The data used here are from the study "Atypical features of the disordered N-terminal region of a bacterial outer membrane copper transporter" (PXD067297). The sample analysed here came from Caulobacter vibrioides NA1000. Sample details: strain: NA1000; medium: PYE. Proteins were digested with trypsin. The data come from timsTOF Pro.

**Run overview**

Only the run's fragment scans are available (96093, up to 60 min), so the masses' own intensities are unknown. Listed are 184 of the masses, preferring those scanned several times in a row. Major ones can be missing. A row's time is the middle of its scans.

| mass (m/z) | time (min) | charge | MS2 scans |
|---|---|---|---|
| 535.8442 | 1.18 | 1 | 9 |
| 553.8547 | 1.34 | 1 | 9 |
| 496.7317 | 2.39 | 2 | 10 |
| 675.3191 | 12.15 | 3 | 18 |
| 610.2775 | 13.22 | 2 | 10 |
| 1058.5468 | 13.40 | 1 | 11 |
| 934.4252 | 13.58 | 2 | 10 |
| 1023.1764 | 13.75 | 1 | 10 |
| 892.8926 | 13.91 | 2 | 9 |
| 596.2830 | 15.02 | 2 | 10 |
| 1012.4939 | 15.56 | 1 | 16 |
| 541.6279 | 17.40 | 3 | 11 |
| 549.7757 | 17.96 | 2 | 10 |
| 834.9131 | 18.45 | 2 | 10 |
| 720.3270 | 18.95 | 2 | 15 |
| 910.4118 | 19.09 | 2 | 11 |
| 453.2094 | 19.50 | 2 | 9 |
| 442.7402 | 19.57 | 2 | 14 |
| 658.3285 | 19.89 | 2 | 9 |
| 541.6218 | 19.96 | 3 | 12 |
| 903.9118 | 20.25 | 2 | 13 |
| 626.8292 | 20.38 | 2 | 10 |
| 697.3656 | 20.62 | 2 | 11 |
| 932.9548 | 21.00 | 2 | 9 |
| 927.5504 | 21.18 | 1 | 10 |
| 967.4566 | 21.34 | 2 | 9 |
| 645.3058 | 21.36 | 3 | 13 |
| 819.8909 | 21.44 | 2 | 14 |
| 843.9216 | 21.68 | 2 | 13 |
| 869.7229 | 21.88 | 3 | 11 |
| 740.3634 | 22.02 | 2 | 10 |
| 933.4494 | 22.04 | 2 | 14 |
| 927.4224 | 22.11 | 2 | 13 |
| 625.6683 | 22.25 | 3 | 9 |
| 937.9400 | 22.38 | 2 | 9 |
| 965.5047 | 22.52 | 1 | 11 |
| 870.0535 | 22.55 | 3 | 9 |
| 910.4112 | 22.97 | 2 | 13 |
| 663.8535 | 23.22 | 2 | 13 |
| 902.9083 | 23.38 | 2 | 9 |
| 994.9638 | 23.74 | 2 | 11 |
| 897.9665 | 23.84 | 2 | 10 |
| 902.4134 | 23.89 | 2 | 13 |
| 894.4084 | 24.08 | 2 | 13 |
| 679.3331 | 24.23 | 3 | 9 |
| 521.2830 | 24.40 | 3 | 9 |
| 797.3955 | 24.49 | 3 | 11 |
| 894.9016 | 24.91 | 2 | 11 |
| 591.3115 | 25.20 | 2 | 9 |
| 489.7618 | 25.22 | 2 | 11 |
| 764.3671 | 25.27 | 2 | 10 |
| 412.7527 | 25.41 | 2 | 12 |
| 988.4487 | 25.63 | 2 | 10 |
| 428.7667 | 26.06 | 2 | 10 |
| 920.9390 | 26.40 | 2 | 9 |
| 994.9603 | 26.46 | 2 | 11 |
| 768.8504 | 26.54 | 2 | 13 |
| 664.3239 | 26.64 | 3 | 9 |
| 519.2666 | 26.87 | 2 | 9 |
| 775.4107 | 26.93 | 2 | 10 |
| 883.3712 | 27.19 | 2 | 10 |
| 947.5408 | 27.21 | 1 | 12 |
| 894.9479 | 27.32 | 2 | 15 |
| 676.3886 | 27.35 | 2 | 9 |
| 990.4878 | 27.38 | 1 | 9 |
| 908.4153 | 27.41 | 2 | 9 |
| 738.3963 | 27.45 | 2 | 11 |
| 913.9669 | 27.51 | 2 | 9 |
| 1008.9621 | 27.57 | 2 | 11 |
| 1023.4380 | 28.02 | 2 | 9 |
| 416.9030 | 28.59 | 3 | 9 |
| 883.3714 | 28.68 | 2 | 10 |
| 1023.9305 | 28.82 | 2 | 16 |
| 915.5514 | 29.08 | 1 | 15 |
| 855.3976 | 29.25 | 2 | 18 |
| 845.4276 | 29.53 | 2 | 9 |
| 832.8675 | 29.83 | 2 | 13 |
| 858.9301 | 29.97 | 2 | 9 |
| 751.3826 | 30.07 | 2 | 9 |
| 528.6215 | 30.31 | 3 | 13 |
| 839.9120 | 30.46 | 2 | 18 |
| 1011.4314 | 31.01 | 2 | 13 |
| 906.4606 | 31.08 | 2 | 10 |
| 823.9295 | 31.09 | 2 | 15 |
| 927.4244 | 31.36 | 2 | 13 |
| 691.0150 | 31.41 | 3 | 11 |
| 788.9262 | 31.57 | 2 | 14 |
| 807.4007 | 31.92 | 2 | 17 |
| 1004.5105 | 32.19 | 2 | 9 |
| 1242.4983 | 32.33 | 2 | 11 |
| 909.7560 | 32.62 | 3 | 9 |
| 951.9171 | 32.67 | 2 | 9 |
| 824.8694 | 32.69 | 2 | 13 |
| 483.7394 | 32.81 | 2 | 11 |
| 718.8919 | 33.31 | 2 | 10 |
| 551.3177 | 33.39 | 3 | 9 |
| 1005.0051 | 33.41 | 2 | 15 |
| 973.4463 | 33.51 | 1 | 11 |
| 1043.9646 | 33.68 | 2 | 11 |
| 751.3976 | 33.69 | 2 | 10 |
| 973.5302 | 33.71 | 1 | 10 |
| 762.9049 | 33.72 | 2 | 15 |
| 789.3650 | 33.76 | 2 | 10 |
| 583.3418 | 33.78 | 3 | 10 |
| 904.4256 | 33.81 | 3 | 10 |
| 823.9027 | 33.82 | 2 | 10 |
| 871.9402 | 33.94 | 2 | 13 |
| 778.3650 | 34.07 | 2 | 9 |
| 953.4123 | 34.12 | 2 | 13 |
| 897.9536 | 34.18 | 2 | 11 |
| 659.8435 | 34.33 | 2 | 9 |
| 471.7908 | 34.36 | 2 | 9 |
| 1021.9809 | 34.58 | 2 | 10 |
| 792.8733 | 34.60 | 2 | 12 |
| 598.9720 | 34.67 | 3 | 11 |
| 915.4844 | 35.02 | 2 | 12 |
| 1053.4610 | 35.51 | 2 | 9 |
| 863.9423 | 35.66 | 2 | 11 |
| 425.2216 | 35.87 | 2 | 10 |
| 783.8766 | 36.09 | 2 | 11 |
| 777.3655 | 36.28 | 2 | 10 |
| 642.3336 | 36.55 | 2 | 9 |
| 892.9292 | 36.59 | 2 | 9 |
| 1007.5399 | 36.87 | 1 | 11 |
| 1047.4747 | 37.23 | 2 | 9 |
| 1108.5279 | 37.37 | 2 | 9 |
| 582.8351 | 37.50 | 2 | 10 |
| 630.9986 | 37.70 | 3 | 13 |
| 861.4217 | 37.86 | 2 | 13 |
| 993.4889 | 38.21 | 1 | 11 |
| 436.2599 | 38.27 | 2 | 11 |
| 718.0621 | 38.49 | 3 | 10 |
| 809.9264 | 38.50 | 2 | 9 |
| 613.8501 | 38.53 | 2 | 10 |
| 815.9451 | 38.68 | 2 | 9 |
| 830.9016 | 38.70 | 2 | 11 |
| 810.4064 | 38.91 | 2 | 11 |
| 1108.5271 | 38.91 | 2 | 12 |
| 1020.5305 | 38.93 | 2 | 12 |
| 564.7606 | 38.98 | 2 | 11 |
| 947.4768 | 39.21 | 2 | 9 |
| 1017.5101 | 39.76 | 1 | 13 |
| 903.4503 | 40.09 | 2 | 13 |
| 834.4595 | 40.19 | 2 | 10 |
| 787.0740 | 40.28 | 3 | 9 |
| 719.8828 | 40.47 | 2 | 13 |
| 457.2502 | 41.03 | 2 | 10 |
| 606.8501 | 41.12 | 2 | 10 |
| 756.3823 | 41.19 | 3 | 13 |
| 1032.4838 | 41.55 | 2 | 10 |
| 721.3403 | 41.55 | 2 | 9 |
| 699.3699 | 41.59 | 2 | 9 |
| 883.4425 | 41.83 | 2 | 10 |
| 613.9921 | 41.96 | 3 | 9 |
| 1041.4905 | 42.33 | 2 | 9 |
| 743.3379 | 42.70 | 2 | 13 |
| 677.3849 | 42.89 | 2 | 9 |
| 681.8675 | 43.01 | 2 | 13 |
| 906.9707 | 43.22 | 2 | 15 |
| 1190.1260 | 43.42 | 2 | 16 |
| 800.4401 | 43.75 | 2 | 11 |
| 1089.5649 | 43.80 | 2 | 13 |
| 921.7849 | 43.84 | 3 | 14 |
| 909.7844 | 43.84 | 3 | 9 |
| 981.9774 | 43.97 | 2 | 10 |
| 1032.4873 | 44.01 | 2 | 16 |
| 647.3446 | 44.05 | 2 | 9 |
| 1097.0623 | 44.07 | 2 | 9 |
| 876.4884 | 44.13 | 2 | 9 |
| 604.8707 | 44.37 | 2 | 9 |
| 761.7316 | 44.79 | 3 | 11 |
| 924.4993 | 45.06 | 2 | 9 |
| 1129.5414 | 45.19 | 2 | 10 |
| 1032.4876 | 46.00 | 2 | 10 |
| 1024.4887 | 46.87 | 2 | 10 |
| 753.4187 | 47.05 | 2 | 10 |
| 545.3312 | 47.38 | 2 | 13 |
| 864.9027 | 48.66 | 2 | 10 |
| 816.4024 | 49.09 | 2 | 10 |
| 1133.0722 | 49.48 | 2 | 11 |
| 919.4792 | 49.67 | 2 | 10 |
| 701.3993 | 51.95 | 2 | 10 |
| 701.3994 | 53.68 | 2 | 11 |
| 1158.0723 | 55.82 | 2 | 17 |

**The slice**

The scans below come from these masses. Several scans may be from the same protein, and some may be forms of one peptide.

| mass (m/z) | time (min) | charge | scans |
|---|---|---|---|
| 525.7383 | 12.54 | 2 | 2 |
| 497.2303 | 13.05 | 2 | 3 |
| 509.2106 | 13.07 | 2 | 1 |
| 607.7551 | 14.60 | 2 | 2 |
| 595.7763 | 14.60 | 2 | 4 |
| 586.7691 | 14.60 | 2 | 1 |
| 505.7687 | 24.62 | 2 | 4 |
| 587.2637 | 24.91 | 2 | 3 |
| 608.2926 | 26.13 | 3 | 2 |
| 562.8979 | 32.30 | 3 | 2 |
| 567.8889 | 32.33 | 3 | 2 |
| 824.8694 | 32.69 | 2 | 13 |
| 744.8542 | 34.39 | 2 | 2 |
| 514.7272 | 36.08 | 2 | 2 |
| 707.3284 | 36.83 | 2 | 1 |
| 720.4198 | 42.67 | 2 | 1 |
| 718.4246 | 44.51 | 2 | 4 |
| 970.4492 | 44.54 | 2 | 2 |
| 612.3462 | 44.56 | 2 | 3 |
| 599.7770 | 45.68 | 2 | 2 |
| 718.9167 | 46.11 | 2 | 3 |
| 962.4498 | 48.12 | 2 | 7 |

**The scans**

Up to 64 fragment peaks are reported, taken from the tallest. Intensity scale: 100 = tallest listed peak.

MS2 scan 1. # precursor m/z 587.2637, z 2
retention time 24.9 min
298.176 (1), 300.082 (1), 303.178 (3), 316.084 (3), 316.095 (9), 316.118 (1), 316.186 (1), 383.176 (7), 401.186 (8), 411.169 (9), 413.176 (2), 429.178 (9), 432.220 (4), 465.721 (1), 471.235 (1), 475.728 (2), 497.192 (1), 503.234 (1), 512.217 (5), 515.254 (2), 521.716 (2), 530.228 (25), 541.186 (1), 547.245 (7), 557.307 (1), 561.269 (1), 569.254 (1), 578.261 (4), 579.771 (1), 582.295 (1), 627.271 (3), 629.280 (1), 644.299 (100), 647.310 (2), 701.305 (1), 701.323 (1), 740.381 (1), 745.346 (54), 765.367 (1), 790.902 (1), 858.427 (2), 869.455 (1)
Assignments: y2 (303.178), y3 (432.220), y4 (547.245), y5 (644.299), y6 (745.346), y7 (858.427), b3 (316.095), b4 (429.178), b5 (530.228), b6 (627.271), y8-H2O^2 (471.235), b4-H2O (411.169), b5-H2O (512.217), a4 (401.186), p-H2O^2 (578.261), int TIT-H2O (298.176), int TIT (316.186)
Proposed sequence: C(pyrocam)ATITPDEQR - 70%
Source protein: Isocitrate dehydrogenase [NADP] (CCNA_02607, A0A0H3C9I5), if the peptide is right

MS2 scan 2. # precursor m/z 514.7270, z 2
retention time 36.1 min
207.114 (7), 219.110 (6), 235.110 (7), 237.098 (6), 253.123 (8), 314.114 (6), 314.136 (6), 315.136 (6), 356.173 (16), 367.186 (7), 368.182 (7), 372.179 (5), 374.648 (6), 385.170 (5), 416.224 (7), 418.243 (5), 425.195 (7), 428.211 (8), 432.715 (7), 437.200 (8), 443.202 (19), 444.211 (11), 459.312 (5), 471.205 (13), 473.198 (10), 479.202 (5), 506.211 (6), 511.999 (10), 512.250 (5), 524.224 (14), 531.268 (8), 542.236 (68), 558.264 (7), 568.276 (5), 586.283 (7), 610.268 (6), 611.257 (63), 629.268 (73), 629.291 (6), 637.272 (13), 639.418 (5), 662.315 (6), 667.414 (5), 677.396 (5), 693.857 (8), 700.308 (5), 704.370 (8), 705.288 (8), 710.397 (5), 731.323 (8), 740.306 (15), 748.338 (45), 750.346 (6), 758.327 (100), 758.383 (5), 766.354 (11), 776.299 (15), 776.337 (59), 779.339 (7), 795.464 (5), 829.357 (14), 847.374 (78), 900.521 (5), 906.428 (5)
Assignments: y7 (766.354), b4 (471.205), b5 (542.236), b6 (629.268), b6^2 (315.136), b7 (776.337), b8 (847.374), y7-H2O (748.338), b5-H2O (524.224), b6-H2O (611.257), b7-H2O (758.327), b8-H2O (829.357), a2 (235.110), a4 (443.202), p-NH3^2 (506.211), int FAH (356.173)
Proposed sequence: DFAHASFAY - 99%
Source protein: Isocitrate dehydrogenase [NADP] (CCNA_02607, A0A0H3C9I5)

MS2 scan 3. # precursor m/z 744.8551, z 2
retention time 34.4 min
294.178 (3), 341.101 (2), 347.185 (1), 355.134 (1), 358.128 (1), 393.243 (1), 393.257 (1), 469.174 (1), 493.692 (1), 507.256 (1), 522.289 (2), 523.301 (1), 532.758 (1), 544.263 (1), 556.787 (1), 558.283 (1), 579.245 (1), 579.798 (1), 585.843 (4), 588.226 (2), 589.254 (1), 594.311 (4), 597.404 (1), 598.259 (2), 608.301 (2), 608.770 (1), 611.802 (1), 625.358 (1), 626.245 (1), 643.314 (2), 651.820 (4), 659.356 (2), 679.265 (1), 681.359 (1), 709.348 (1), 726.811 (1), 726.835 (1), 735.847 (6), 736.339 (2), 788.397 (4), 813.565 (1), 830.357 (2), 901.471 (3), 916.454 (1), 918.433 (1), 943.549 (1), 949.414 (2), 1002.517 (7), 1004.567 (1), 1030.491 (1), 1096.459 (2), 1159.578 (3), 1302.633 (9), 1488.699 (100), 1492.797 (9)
Assignments: y2 (294.178), y3 (393.243), y4 (522.289), y5 (659.356), y6 (788.397), y7 (901.471), y8 (1002.517), y10^2 (594.311), y11 (1302.633), y11^2 (651.820), b6 (588.226), b8 (830.357), b10 (1096.459), b11^2 (598.259), y9-H2O^2 (556.787), y11-NH3^2 (643.314), b5-H2O (469.174), b9-H2O (949.414), b11-H2O^2 (589.254), p-H2O^2 (735.847), p-NH3^2 (736.339), p (1488.699)
Proposed sequence: GEDGQTIEHEVFK - 99%
Source protein: Isocitrate dehydrogenase [NADP] (CCNA_02607, A0A0H3C9I5)

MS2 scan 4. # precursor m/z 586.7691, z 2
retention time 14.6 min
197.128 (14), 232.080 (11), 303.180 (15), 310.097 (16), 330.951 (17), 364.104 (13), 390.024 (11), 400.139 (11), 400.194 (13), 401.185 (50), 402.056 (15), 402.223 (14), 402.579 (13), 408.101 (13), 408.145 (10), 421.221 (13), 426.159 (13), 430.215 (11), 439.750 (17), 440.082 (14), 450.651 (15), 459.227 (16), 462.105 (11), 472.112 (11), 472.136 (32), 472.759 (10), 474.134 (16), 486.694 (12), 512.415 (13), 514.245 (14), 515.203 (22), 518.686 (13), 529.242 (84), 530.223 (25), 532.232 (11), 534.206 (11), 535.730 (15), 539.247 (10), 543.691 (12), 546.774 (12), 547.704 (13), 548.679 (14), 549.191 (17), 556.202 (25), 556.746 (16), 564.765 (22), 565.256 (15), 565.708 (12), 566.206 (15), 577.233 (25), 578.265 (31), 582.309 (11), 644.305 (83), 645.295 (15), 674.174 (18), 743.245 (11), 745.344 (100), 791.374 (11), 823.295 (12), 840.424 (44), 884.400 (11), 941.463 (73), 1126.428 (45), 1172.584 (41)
Assignments: no ion series assigned
Proposed sequence: no peptide assigned

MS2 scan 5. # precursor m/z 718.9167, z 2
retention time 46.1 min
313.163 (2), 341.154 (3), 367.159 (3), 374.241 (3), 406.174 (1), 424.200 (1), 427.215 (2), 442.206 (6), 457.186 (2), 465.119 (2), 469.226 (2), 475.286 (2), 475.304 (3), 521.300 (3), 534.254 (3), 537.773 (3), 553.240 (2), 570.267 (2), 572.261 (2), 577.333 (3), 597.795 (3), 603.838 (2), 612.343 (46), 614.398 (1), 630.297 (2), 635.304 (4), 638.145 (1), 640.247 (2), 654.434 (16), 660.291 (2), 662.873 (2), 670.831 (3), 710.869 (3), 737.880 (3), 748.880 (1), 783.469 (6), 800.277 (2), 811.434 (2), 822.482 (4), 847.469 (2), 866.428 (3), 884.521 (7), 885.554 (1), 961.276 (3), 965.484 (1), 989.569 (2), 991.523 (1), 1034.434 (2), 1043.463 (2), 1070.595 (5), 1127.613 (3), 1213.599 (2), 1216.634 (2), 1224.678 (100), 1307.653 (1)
Assignments: y6 (654.434), y7 (783.469), y8 (884.521), y9 (1070.595), y10 (1127.613), y11 (1224.678), y11-H2O^2 (603.838), int PGWT (442.206)
Proposed sequence: LVPGWTQ(deam)PIIVGR - 99%
Source protein: Isocitrate dehydrogenase [NADP] (CCNA_02607, A0A0H3C9I5)

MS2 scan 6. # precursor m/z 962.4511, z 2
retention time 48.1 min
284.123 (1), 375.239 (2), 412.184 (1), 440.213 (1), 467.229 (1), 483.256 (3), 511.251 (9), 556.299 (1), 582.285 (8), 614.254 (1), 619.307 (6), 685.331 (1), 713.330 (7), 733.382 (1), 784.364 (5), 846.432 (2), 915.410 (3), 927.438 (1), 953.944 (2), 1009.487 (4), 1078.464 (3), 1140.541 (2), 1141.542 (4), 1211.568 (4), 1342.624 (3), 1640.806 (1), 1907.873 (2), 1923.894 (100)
Assignments: y3 (375.239), y5 (619.307), y7 (846.432), y8 (1009.487), y9 (1140.541), y10 (1211.568), y11 (1342.624), y15 (1640.806), b3 (284.123), b5 (412.184), b6 (511.251), b7 (582.285), b8 (713.330), b9 (784.364), b10 (915.410), b11 (1078.464), a6 (483.256), a8 (685.331), p-NH3^2 (953.944), p (1923.894), int PDAGV (440.213)
Proposed sequence: APDAGVAMAMYNLDESIR - 99%
Source protein: Isocitrate dehydrogenase [NADP] (CCNA_02607, A0A0H3C9I5)

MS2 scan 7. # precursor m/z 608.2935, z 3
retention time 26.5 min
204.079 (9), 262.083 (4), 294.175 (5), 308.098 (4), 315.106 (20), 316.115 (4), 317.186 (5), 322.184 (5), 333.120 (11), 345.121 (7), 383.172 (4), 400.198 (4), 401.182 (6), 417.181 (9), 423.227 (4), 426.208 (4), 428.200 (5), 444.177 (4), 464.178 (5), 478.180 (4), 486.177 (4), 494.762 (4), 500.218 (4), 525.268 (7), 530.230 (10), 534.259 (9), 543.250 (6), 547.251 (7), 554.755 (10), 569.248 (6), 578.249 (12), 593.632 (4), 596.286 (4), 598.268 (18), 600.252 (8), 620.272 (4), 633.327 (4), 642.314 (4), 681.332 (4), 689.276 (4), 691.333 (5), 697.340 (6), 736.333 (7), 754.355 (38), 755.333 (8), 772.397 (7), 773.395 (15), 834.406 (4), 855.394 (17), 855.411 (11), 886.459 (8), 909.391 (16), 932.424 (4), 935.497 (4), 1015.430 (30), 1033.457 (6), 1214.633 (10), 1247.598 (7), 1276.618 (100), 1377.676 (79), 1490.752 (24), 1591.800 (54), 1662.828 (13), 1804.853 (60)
Assignments: y2 (294.175), y3 (423.227), y7 (935.497), y10 (1276.618), y11 (1377.676), y12 (1490.752), y13 (1591.800), y14 (1662.828), b3 (333.120), b5 (547.251), y4-H2O (534.259), y5-H2O (633.327), b3-H2O (315.106), b4-H2O (428.200), b10-NH3^2 (578.249), a2 (204.079)
Proposed sequence: C(cam)ATITPDEQRVEEFK - 99%
Source protein: Isocitrate dehydrogenase [NADP] (CCNA_02607, A0A0H3C9I5)
Probable co-eluting peptide: TTC(cam)TGVEM(ox)FR, charge 2, m/z 609.27; its peaks: b4 (464.178), y4 (598.268), b6 (620.272), y6 (754.355), y8 (1015.430)

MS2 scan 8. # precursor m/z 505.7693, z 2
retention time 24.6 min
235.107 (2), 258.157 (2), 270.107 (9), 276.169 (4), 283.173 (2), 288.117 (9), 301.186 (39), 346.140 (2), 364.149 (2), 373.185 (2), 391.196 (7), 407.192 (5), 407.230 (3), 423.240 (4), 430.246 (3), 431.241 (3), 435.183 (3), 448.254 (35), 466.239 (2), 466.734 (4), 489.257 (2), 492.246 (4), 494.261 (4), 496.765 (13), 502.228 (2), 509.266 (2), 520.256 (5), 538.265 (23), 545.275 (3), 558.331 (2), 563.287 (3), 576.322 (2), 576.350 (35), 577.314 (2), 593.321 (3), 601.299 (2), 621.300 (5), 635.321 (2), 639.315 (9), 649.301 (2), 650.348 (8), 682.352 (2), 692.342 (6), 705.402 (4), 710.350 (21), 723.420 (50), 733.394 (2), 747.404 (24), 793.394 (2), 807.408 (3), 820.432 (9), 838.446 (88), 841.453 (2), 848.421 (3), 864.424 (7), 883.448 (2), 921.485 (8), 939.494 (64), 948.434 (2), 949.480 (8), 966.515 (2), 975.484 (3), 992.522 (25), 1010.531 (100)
Assignments: y3 (301.186), y4 (448.254), y5 (576.350), y6 (723.420), y7 (838.446), y8 (939.494), b3 (288.117), b4 (435.183), b5 (563.287), b6 (710.350), b7 (807.408), b8 (864.424), y4-H2O (430.246), y7-H2O (820.432), y8-H2O (921.485), b3-H2O (270.107), b5-H2O (545.275), b6-H2O (692.342), a4 (407.192), a6 (682.352), p-H2O^2 (496.765), p (1010.531), int FK (276.169), int TDF-H2O (346.140), int TDF (364.149), int DFK (391.196), int FKF (423.240), int TDFK (492.246), int DFKF (538.265)
Proposed sequence: ATDFKFPGK - 99%
Source protein: Isocitrate dehydrogenase [NADP] (CCNA_02607, A0A0H3C9I5)
Probable co-eluting peptide: FDPGVSPYK, charge 2, m/z 505.25; its peaks: y3 (407.230), y4 (494.261), y6 (650.348), y7 (747.404)

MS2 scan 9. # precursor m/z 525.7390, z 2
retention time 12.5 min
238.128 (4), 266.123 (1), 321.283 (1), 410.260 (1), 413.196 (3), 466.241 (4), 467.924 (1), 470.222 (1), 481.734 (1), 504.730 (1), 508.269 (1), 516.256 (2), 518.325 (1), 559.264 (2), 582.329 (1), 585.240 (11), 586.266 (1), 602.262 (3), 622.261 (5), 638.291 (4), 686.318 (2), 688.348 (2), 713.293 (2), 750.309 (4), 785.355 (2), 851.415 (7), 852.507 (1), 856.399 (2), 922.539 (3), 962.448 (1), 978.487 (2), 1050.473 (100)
Assignments: y3 (466.241), y5 (638.291), y6 (785.355), y7 (856.399), b2 (266.123), b3 (413.196), b4 (470.222), b5 (585.240), b6 (713.293), a2 (238.128), p (1050.473)
Proposed sequence: H(cam)AFGDQYR - 70%; or (cam)-HAFGDQYR - 20%
Same sequence; the site is what is uncertain.
Source protein: Isocitrate dehydrogenase [NADP] (CCNA_02607, A0A0H3C9I5)

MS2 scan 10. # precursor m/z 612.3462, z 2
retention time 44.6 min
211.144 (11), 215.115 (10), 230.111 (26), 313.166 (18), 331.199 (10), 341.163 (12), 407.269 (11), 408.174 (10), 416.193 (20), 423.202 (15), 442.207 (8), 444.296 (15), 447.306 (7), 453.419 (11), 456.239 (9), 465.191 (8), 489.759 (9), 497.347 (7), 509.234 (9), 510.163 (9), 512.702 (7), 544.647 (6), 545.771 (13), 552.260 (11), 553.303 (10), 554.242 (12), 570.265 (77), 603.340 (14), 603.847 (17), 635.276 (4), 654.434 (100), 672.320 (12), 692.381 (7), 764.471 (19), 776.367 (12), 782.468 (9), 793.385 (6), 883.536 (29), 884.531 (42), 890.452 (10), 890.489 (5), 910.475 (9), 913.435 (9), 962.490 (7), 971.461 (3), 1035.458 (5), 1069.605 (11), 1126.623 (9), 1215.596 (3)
Assignments: y4 (444.296), y6 (654.434), y8 (883.536), y9 (1069.605), y10 (1126.623), b3 (341.163), b4 (442.207), b5 (570.265), y2-NH3 (215.115), b5-H2O (552.260), a3 (313.166), p-H2O^2 (603.340), int PI (211.144), int TQ (230.111), int WTQ (416.193), p-H2O^2 13C (603.847)
Proposed sequence: PGWTQPIIVGR - 99%
Source protein: Isocitrate dehydrogenase [NADP] (CCNA_02607, A0A0H3C9I5)

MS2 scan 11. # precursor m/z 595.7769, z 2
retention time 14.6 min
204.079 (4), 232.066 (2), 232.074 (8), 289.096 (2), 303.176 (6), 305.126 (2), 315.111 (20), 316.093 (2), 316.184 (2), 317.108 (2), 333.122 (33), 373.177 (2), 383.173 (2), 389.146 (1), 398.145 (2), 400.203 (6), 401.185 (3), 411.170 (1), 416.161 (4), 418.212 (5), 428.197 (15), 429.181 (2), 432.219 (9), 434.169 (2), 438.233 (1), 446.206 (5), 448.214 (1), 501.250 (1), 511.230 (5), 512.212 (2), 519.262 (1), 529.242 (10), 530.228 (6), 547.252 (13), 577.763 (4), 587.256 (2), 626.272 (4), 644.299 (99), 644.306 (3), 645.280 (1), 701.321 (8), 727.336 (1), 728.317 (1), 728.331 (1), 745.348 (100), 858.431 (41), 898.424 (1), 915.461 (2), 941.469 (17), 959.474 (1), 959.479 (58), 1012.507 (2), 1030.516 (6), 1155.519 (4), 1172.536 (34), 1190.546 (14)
Against scan 7, the neutral mass is about 632.32 Da lighter. Shared peaks include scan 7's b3 and b5. Moved by the same mass: that scan's y7 to 303.176 (y2 here), y10 to 644.299 (y5 here), y11 to 745.348 (y6 here), y12 to 858.431 (y7 here), y13 to 959.479 (y8 here).
Assignments: y2 (303.176), y3 (432.219), y5 (644.299), y6 (745.348), y6^2 (373.177), y7 (858.431), y8 (959.479), y9 (1030.516), b2 (232.074), b3 (333.122), b4 (446.206), b5 (547.252), b6 (644.306), y6-H2O (727.336), y6-NH3 (728.317), y8-H2O (941.469), y9-H2O (1012.507), b3-H2O (315.111), b4-H2O (428.197), b5-H2O (529.242), a2 (204.079), a3 (305.126), a4 (418.212), a5 (519.262), p-NH3^2 (587.256), p (1190.546), int TIT (316.184)
Proposed sequence: C(cam)ATITPDEQR - 99%
Source protein: Isocitrate dehydrogenase [NADP] (CCNA_02607, A0A0H3C9I5)

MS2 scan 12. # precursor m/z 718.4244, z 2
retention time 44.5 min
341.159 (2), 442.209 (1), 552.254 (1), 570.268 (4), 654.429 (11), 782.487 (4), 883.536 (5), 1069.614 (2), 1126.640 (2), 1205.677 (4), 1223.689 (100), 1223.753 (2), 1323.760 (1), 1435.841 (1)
Against scan 5, this peptide measures about 0.98 Da lighter. Shared peaks include scan 5's y6. Shifted by that mass: that scan's y7 to 782.487, y8 to 883.536, y9 to 1069.614, y10 to 1126.640, y11 to 1223.689.
Assignments: y6 (654.429), y7 (782.487), y8 (883.536), y9 (1069.614), y10 (1126.640), y11 (1223.689), y11-H2O (1205.677), p (1435.841), int PGW (341.159), int PGWT (442.209), int PGWTQ (570.268)
Proposed sequence: LVPGWTQPIIVGR - 99%
Source protein: Isocitrate dehydrogenase [NADP] (CCNA_02607, A0A0H3C9I5)

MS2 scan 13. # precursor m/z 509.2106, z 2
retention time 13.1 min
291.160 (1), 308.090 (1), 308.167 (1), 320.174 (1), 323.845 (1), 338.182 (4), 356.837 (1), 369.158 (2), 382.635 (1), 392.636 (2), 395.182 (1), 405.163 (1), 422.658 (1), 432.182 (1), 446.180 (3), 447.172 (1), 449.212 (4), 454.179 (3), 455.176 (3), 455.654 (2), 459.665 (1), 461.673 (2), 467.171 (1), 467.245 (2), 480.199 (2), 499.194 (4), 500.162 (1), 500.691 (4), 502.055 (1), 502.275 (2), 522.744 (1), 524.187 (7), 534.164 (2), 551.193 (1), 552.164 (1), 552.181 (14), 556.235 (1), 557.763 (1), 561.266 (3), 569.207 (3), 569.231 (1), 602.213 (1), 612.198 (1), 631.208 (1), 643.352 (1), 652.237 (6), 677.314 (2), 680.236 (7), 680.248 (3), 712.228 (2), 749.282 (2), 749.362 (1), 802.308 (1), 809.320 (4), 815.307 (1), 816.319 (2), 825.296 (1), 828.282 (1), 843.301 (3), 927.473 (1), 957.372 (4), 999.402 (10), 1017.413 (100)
Assignments: y2 (338.182), y6 (809.320), y6^2 (405.163), b5 (552.181), b6 (680.236), b7 (843.301), y2-H2O (320.174), y3-NH3 (449.212), b4-H2O (395.182), b5-H2O (534.164), b7-H2O (825.296), a5 (524.187), a7 (815.307), p-NH3^2 (500.691), p (1017.413)
Proposed sequence: HAFGDQYR with an aluminium ion in place of three protons (+23.958 Da); the site is not settled - 90%
Source protein: Isocitrate dehydrogenase [NADP] (CCNA_02607, A0A0H3C9I5)

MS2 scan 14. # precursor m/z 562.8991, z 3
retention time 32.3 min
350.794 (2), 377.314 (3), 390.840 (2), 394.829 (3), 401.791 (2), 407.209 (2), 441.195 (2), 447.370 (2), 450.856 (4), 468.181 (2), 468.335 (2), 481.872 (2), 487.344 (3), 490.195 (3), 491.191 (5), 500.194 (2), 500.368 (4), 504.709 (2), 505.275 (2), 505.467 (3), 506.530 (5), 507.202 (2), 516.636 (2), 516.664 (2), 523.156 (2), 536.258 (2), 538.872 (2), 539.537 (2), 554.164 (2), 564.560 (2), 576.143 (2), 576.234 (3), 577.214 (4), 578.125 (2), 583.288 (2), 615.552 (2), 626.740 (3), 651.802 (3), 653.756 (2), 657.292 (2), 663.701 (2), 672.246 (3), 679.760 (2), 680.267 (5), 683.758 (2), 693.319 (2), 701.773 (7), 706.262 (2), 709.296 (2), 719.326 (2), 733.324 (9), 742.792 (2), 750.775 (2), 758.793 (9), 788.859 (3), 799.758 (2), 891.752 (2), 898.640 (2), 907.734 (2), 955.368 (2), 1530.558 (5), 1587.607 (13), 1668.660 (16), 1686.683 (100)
Assignments: y3 (407.209), y4 (536.258), y12^2 (701.773), y12^3 (468.181), y13^2 (758.793), y14 (1587.607), b7 (733.324), p (1686.683)
Proposed sequence: VANPVVDMDGDEMTR plus a potassium ion in place of a proton (+37.956 Da), site not determined - 40%
Source protein: Isocitrate dehydrogenase [NADP] (CCNA_02607, A0A0H3C9I5), if the peptide is right

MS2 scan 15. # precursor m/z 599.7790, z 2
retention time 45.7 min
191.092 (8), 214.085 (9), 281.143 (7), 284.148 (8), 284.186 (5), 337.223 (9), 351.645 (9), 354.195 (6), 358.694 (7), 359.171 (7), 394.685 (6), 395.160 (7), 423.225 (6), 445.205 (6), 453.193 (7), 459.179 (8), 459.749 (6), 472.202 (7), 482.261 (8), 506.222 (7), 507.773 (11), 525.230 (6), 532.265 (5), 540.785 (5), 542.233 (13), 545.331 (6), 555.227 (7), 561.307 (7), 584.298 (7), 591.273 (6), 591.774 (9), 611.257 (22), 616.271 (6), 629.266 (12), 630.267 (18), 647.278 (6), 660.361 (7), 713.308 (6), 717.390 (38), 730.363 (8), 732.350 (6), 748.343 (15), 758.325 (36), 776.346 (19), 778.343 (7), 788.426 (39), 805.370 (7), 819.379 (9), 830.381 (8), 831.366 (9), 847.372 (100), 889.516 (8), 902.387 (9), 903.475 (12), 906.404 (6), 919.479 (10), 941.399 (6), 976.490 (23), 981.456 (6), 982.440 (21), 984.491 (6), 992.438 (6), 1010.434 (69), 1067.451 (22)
Against scan 2, this peptide measures about 170.10 Da heavier. The peaks in common include scan 2's b5, b6 and b8.
Assignments: y4 (423.225), b5 (542.233), b6 (629.266), b8 (847.372), b9 (1010.434), b10 (1067.451), b4-H2O (453.193), b6-H2O (611.257), b7-H2O (758.325), b9-H2O (992.438), b10-H2O^2 (525.230), a8 (819.379), a9 (982.440), p-NH3^2 (591.273)
Proposed sequence: DFAHASFAYGL - 99%
Source protein: Isocitrate dehydrogenase [NADP] (CCNA_02607, A0A0H3C9I5)

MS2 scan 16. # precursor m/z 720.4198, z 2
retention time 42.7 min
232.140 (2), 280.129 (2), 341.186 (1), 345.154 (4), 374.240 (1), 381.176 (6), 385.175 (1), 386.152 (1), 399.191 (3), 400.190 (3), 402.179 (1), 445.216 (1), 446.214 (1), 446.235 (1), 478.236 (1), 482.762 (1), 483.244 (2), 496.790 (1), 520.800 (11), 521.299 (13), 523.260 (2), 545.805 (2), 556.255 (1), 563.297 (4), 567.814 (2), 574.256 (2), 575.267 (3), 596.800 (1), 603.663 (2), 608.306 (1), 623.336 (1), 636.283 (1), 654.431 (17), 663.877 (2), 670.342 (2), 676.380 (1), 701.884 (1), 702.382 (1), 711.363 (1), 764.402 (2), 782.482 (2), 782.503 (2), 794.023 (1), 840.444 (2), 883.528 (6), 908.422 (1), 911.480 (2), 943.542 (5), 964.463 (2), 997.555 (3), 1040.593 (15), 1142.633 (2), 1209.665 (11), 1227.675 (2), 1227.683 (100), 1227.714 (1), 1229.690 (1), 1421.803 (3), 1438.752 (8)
Relative to scan 12, the neutral mass is about 3.99 Da heavier. Recurring here: that scan's y6, y7 and y8. Shifted by that mass: scan 12's y11 to 1227.683.
Assignments: y2 (232.140), y6 (654.431), y7 (782.482), y8 (883.528), y11 (1227.683), y12^2 (663.877), y11-H2O (1209.665), int PGW(kyn) (345.154), int PGW(kyn)TQ (574.256)
Proposed sequence: LVPGW(kyn)TQPIIVGR - 85%
Source protein: Isocitrate dehydrogenase [NADP] (CCNA_02607, A0A0H3C9I5)

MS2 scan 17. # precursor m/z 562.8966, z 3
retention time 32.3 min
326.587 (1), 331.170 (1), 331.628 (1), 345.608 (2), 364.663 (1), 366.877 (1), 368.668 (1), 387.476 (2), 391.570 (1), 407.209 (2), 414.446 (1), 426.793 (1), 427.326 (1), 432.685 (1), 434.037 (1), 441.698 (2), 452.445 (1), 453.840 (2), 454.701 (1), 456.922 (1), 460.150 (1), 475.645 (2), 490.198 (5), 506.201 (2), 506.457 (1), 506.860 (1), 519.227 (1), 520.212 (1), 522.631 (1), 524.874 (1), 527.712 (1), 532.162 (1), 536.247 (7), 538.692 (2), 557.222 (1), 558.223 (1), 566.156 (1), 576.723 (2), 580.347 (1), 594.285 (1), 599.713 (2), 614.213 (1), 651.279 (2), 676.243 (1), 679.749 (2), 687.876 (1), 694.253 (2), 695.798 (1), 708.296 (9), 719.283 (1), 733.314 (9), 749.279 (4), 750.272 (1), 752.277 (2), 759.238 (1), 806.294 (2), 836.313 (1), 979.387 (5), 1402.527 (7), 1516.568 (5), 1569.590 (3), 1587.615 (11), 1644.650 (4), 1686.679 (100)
Assignments: y3 (407.209), y4 (536.247), y5 (651.279), y6 (708.296), y12 (1402.527), y13 (1516.568), y14 (1587.615), b6 (580.347), b7 (733.314), b9 (979.387), y4-NH3 (519.227), y7-NH3 (806.294), y13-NH3^2 (750.272), y14-H2O (1569.590), p-NH3^3 (557.222), p (1686.679)
Proposed sequence: VANPVVDMDGDEMTR and a calcium ion in place of two protons (+37.947 Da), position not fixed by the fragments - 90%
Source protein: Isocitrate dehydrogenase [NADP] (CCNA_02607, A0A0H3C9I5)

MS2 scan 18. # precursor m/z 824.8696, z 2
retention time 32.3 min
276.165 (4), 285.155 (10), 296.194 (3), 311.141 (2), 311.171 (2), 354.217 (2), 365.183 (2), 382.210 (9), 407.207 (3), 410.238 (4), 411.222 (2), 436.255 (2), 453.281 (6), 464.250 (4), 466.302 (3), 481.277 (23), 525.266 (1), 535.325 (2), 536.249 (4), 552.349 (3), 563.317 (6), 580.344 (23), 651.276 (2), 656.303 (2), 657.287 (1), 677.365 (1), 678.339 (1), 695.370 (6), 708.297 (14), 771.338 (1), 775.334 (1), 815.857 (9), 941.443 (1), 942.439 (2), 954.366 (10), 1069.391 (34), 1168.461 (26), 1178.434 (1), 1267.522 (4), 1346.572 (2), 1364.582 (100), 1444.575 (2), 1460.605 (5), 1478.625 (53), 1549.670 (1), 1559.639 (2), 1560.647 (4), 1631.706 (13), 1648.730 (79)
Against scan 17, the neutral mass is about 37.94 Da lighter. Shared peaks include scan 17's b6, y3, y4, y5 and y6. Moved by the same mass: scan 17's b7 to 695.370, b9 to 941.443, y12 to 1364.582, y13 to 1478.625, y14 to 1549.670.
Assignments: y2 (276.165), y3 (407.207), y4 (536.249), y5 (651.276), y6 (708.297), y8 (954.366), y9 (1069.391), y10 (1168.461), y11 (1267.522), y12 (1364.582), y13 (1478.625), y14 (1549.670), y14^2 (775.334), b3 (285.155), b4 (382.210), b5 (481.277), b6 (580.344), b7 (695.370), b9 (941.443), y12-H2O (1346.572), y13-H2O (1460.605), b4-NH3 (365.183), b5-NH3 (464.250), b6-NH3 (563.317), b7-H2O (677.365), b7-NH3 (678.339), a5 (453.281), a6 (552.349), p-H2O^2 (815.857), p (1648.730), int PVV (296.194), int NPV (311.171), int NPVV (410.238), int PVVD (411.222), int PVVDMD (657.287)
Proposed sequence: VANPVVDMDGDEMTR - 99%
Source protein: Isocitrate dehydrogenase [NADP] (CCNA_02607, A0A0H3C9I5)

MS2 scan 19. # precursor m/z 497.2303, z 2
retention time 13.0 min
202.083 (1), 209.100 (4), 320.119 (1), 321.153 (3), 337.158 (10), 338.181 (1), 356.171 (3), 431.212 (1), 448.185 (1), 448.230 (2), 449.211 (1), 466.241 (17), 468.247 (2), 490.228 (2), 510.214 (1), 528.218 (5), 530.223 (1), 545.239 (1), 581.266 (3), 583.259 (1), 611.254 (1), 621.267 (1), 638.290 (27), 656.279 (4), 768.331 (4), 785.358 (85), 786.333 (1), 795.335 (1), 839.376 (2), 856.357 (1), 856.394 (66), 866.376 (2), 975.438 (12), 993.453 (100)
Relative to scan 13, this peptide measures about 23.96 Da lighter. Shared peaks include scan 13's y2. Moved by the same mass: that scan's b5 to 528.218, b6 to 656.279, y6 to 785.358.
Assignments: y2 (338.181), y3 (466.241), y4 (581.266), y5 (638.290), y6 (785.358), y7 (856.394), b2 (209.100), b3 (356.171), b5 (528.218), b6 (656.279), y2-NH3 (321.153), y3-H2O (448.230), y3-NH3 (449.211), y5-NH3 (621.267), y6-NH3 (768.331), b5-H2O (510.214), p (993.453), int FGDQ (448.185)
Proposed sequence: HAFGDQYR - 99%
Source protein: Isocitrate dehydrogenase [NADP] (CCNA_02607, A0A0H3C9I5)

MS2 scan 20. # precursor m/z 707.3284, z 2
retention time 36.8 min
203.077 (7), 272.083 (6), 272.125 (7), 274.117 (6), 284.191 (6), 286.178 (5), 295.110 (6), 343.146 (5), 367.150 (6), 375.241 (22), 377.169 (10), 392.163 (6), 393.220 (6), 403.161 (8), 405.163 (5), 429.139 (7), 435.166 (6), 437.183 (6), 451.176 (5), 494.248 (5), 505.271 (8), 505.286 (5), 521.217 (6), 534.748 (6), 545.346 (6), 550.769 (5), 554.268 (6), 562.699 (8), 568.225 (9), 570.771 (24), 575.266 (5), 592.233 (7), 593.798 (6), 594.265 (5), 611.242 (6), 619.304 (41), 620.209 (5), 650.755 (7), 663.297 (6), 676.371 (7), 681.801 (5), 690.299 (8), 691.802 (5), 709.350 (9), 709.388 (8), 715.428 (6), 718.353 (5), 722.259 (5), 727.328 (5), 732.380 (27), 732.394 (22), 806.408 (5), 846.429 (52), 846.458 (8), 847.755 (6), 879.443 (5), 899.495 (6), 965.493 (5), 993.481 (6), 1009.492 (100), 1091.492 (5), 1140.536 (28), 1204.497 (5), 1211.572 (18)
Relative to scan 6, the neutral mass is about 510.25 Da lighter. Shared peaks include scan 6's y5, y7, y8, y9 and y10. Moved by the same mass: scan 6's b10 to 405.163 (b4 here), b11 to 568.225 (b5 here).
Assignments: y5 (619.304), y6 (732.394), y7 (846.429), y8 (1009.492), y9 (1140.536), y9^2 (570.771), y10 (1211.572), b4 (405.163), b5 (568.225), y11-NH3^2 (663.297), a4 (377.169), int MY (295.110)
Proposed sequence: AMAMYNLDESIR - 99%
Source protein: Isocitrate dehydrogenase [NADP] (CCNA_02607, A0A0H3C9I5)

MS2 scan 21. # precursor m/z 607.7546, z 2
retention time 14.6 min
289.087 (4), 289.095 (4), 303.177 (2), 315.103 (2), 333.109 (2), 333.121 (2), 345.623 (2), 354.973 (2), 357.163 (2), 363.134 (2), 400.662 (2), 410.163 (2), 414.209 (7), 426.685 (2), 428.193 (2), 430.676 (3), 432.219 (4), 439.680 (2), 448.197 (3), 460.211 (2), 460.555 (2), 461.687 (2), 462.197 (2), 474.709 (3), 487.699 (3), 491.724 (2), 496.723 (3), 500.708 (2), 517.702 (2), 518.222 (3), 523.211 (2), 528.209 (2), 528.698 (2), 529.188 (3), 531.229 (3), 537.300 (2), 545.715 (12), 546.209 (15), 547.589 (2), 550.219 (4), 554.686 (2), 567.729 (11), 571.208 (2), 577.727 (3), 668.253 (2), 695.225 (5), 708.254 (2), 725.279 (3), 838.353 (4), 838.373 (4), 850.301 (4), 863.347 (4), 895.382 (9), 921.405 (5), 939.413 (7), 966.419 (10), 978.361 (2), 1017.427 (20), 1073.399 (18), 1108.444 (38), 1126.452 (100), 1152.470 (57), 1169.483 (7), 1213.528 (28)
Assignments: y2 (303.177), y3 (432.219), y4 (571.208), y5 (668.253), b3 (333.121), y3-H2O (414.209), y8-NH3 (966.419), b4-H2O (428.193)
Proposed sequence: C(cam)ATITPDEQR and an aluminium ion in place of three protons (+23.958 Da), position not fixed by the fragments - 40%
Source protein: Isocitrate dehydrogenase [NADP] (CCNA_02607, A0A0H3C9I5), if the peptide is right

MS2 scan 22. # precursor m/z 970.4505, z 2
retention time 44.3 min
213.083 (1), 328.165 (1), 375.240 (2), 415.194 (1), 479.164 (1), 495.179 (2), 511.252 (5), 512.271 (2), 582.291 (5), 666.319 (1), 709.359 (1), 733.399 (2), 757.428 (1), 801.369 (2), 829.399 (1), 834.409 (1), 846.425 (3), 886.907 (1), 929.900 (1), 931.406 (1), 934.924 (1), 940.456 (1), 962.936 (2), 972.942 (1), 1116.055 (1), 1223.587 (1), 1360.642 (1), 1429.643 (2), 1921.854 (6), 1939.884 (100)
Assignments: y3 (375.240), y7 (846.425), y12 (1429.643), y17^2 (934.924), b6 (511.252), b7 (582.291), b10 (931.406), y7-NH3 (829.399), p (1939.884)
Proposed sequence: APDAGVAM(ox)AMYNLDESIR - 45%; or APDAGVAMAM(ox)YNLDESIR - 45%
Same sequence; the site is what is uncertain.
Source protein: Isocitrate dehydrogenase [NADP] (CCNA_02607, A0A0H3C9I5)

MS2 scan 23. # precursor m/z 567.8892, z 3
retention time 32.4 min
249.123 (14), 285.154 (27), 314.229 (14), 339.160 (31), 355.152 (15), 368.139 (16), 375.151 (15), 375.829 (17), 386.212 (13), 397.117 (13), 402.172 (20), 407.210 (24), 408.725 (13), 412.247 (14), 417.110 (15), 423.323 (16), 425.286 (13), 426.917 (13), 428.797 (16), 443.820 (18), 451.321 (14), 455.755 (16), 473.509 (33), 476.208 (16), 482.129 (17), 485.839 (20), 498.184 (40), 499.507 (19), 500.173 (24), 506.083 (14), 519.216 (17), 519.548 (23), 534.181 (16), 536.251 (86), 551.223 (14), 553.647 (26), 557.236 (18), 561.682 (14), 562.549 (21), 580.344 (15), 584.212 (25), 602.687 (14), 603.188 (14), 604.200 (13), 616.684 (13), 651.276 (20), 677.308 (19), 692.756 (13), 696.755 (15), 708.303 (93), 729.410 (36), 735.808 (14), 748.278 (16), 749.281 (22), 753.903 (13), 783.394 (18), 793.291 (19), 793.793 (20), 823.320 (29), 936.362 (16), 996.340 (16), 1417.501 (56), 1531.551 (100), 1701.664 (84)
Relative to scan 18, this peptide measures about 52.92 Da heavier. The peaks in common include that scan's b3, b6, y3, y4, y5 and y6. Shifted by that mass: that scan's b7 to 748.278, y12 to 1417.501, y13 to 1531.551.
Assignments: y3 (407.210), y4 (536.251), y5 (651.276), y6 (708.303), y7 (823.320), y12 (1417.501), y13 (1531.551), b3 (285.154), b6 (580.344), b7 (748.278), y4-NH3 (519.216), y8-H2O (936.362), y10-NH3^2 (602.687), y14-NH3^2 (793.291), y10-NH3^2 13C (603.188), y14-NH3^2 13C (793.793)
Proposed sequence: VANPVVDMDGDEMTR + an iron(III) ion in place of three protons (+52.911 Da) (site open) - 90%
Source protein: Isocitrate dehydrogenase [NADP] (CCNA_02607, A0A0H3C9I5)

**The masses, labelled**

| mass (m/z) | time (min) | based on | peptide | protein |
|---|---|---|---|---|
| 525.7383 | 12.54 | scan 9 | H(cam)AFGDQYR (site uncertain) | Isocitrate dehydrogenase [NADP] (A0A0H3C9I5) |
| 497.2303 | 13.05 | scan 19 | HAFGDQYR | Isocitrate dehydrogenase [NADP] (A0A0H3C9I5) |
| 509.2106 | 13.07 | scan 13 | HAFGDQYR and an aluminium ion in place of three protons (+23.958 Da), position not fixed by the fragments | Isocitrate dehydrogenase [NADP] (A0A0H3C9I5) |
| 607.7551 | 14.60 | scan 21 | C(cam)ATITPDEQR plus an aluminium ion in place of three protons (+23.958 Da), site not determined (only a guess) | Isocitrate dehydrogenase [NADP] (A0A0H3C9I5), if the peptide is right |
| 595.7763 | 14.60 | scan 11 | C(cam)ATITPDEQR | Isocitrate dehydrogenase [NADP] (A0A0H3C9I5) |
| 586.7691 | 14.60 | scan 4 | no label | - |
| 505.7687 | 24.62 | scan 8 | ATDFKFPGK | Isocitrate dehydrogenase [NADP] (A0A0H3C9I5) |
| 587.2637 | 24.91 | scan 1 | C(pyrocam)ATITPDEQR (uncertain) | Isocitrate dehydrogenase [NADP] (A0A0H3C9I5), if the peptide is right |
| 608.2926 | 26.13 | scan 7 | C(cam)ATITPDEQRVEEFK | Isocitrate dehydrogenase [NADP] (A0A0H3C9I5) |
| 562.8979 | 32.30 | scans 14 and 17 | VANPVVDMDGDEMTR + a calcium ion in place of two protons (+37.947 Da) (site open) | Isocitrate dehydrogenase [NADP] (A0A0H3C9I5) |
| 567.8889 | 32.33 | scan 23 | VANPVVDMDGDEMTR with an iron(III) ion in place of three protons (+52.911 Da); the site is not settled | Isocitrate dehydrogenase [NADP] (A0A0H3C9I5) |
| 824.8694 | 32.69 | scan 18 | VANPVVDMDGDEMTR | Isocitrate dehydrogenase [NADP] (A0A0H3C9I5) |
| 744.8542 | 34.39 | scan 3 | GEDGQTIEHEVFK | Isocitrate dehydrogenase [NADP] (A0A0H3C9I5) |
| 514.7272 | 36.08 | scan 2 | DFAHASFAY | Isocitrate dehydrogenase [NADP] (A0A0H3C9I5) |
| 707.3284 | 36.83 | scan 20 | AMAMYNLDESIR | Isocitrate dehydrogenase [NADP] (A0A0H3C9I5) |
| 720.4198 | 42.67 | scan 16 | LVPGW(kyn)TQPIIVGR | Isocitrate dehydrogenase [NADP] (A0A0H3C9I5) |
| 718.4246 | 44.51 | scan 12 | LVPGWTQPIIVGR | Isocitrate dehydrogenase [NADP] (A0A0H3C9I5) |
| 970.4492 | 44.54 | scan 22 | APDAGVAM(ox)AMYNLDESIR (site uncertain) | Isocitrate dehydrogenase [NADP] (A0A0H3C9I5) |
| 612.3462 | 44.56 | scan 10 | PGWTQPIIVGR | Isocitrate dehydrogenase [NADP] (A0A0H3C9I5) |
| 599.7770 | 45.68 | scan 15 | DFAHASFAYGL | Isocitrate dehydrogenase [NADP] (A0A0H3C9I5) |
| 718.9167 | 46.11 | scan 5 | LVPGWTQ(deam)PIIVGR | Isocitrate dehydrogenase [NADP] (A0A0H3C9I5) |
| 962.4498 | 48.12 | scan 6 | APDAGVAMAMYNLDESIR | Isocitrate dehydrogenase [NADP] (A0A0H3C9I5) |

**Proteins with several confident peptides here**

- Scans 2, 3, 5, 6, 7, 8, 9, 10, 11, 12, 13, 15, 16, 17, 18, 19, 20, 22 and 23: 12 peptides of Isocitrate dehydrogenase [NADP] (CCNA_02607, A0A0H3C9I5). These scans cover residues 6-20, 73-87, 120-149 and 158-199 of its 403 residues. Scans 1, 14 and 21 may belong here too.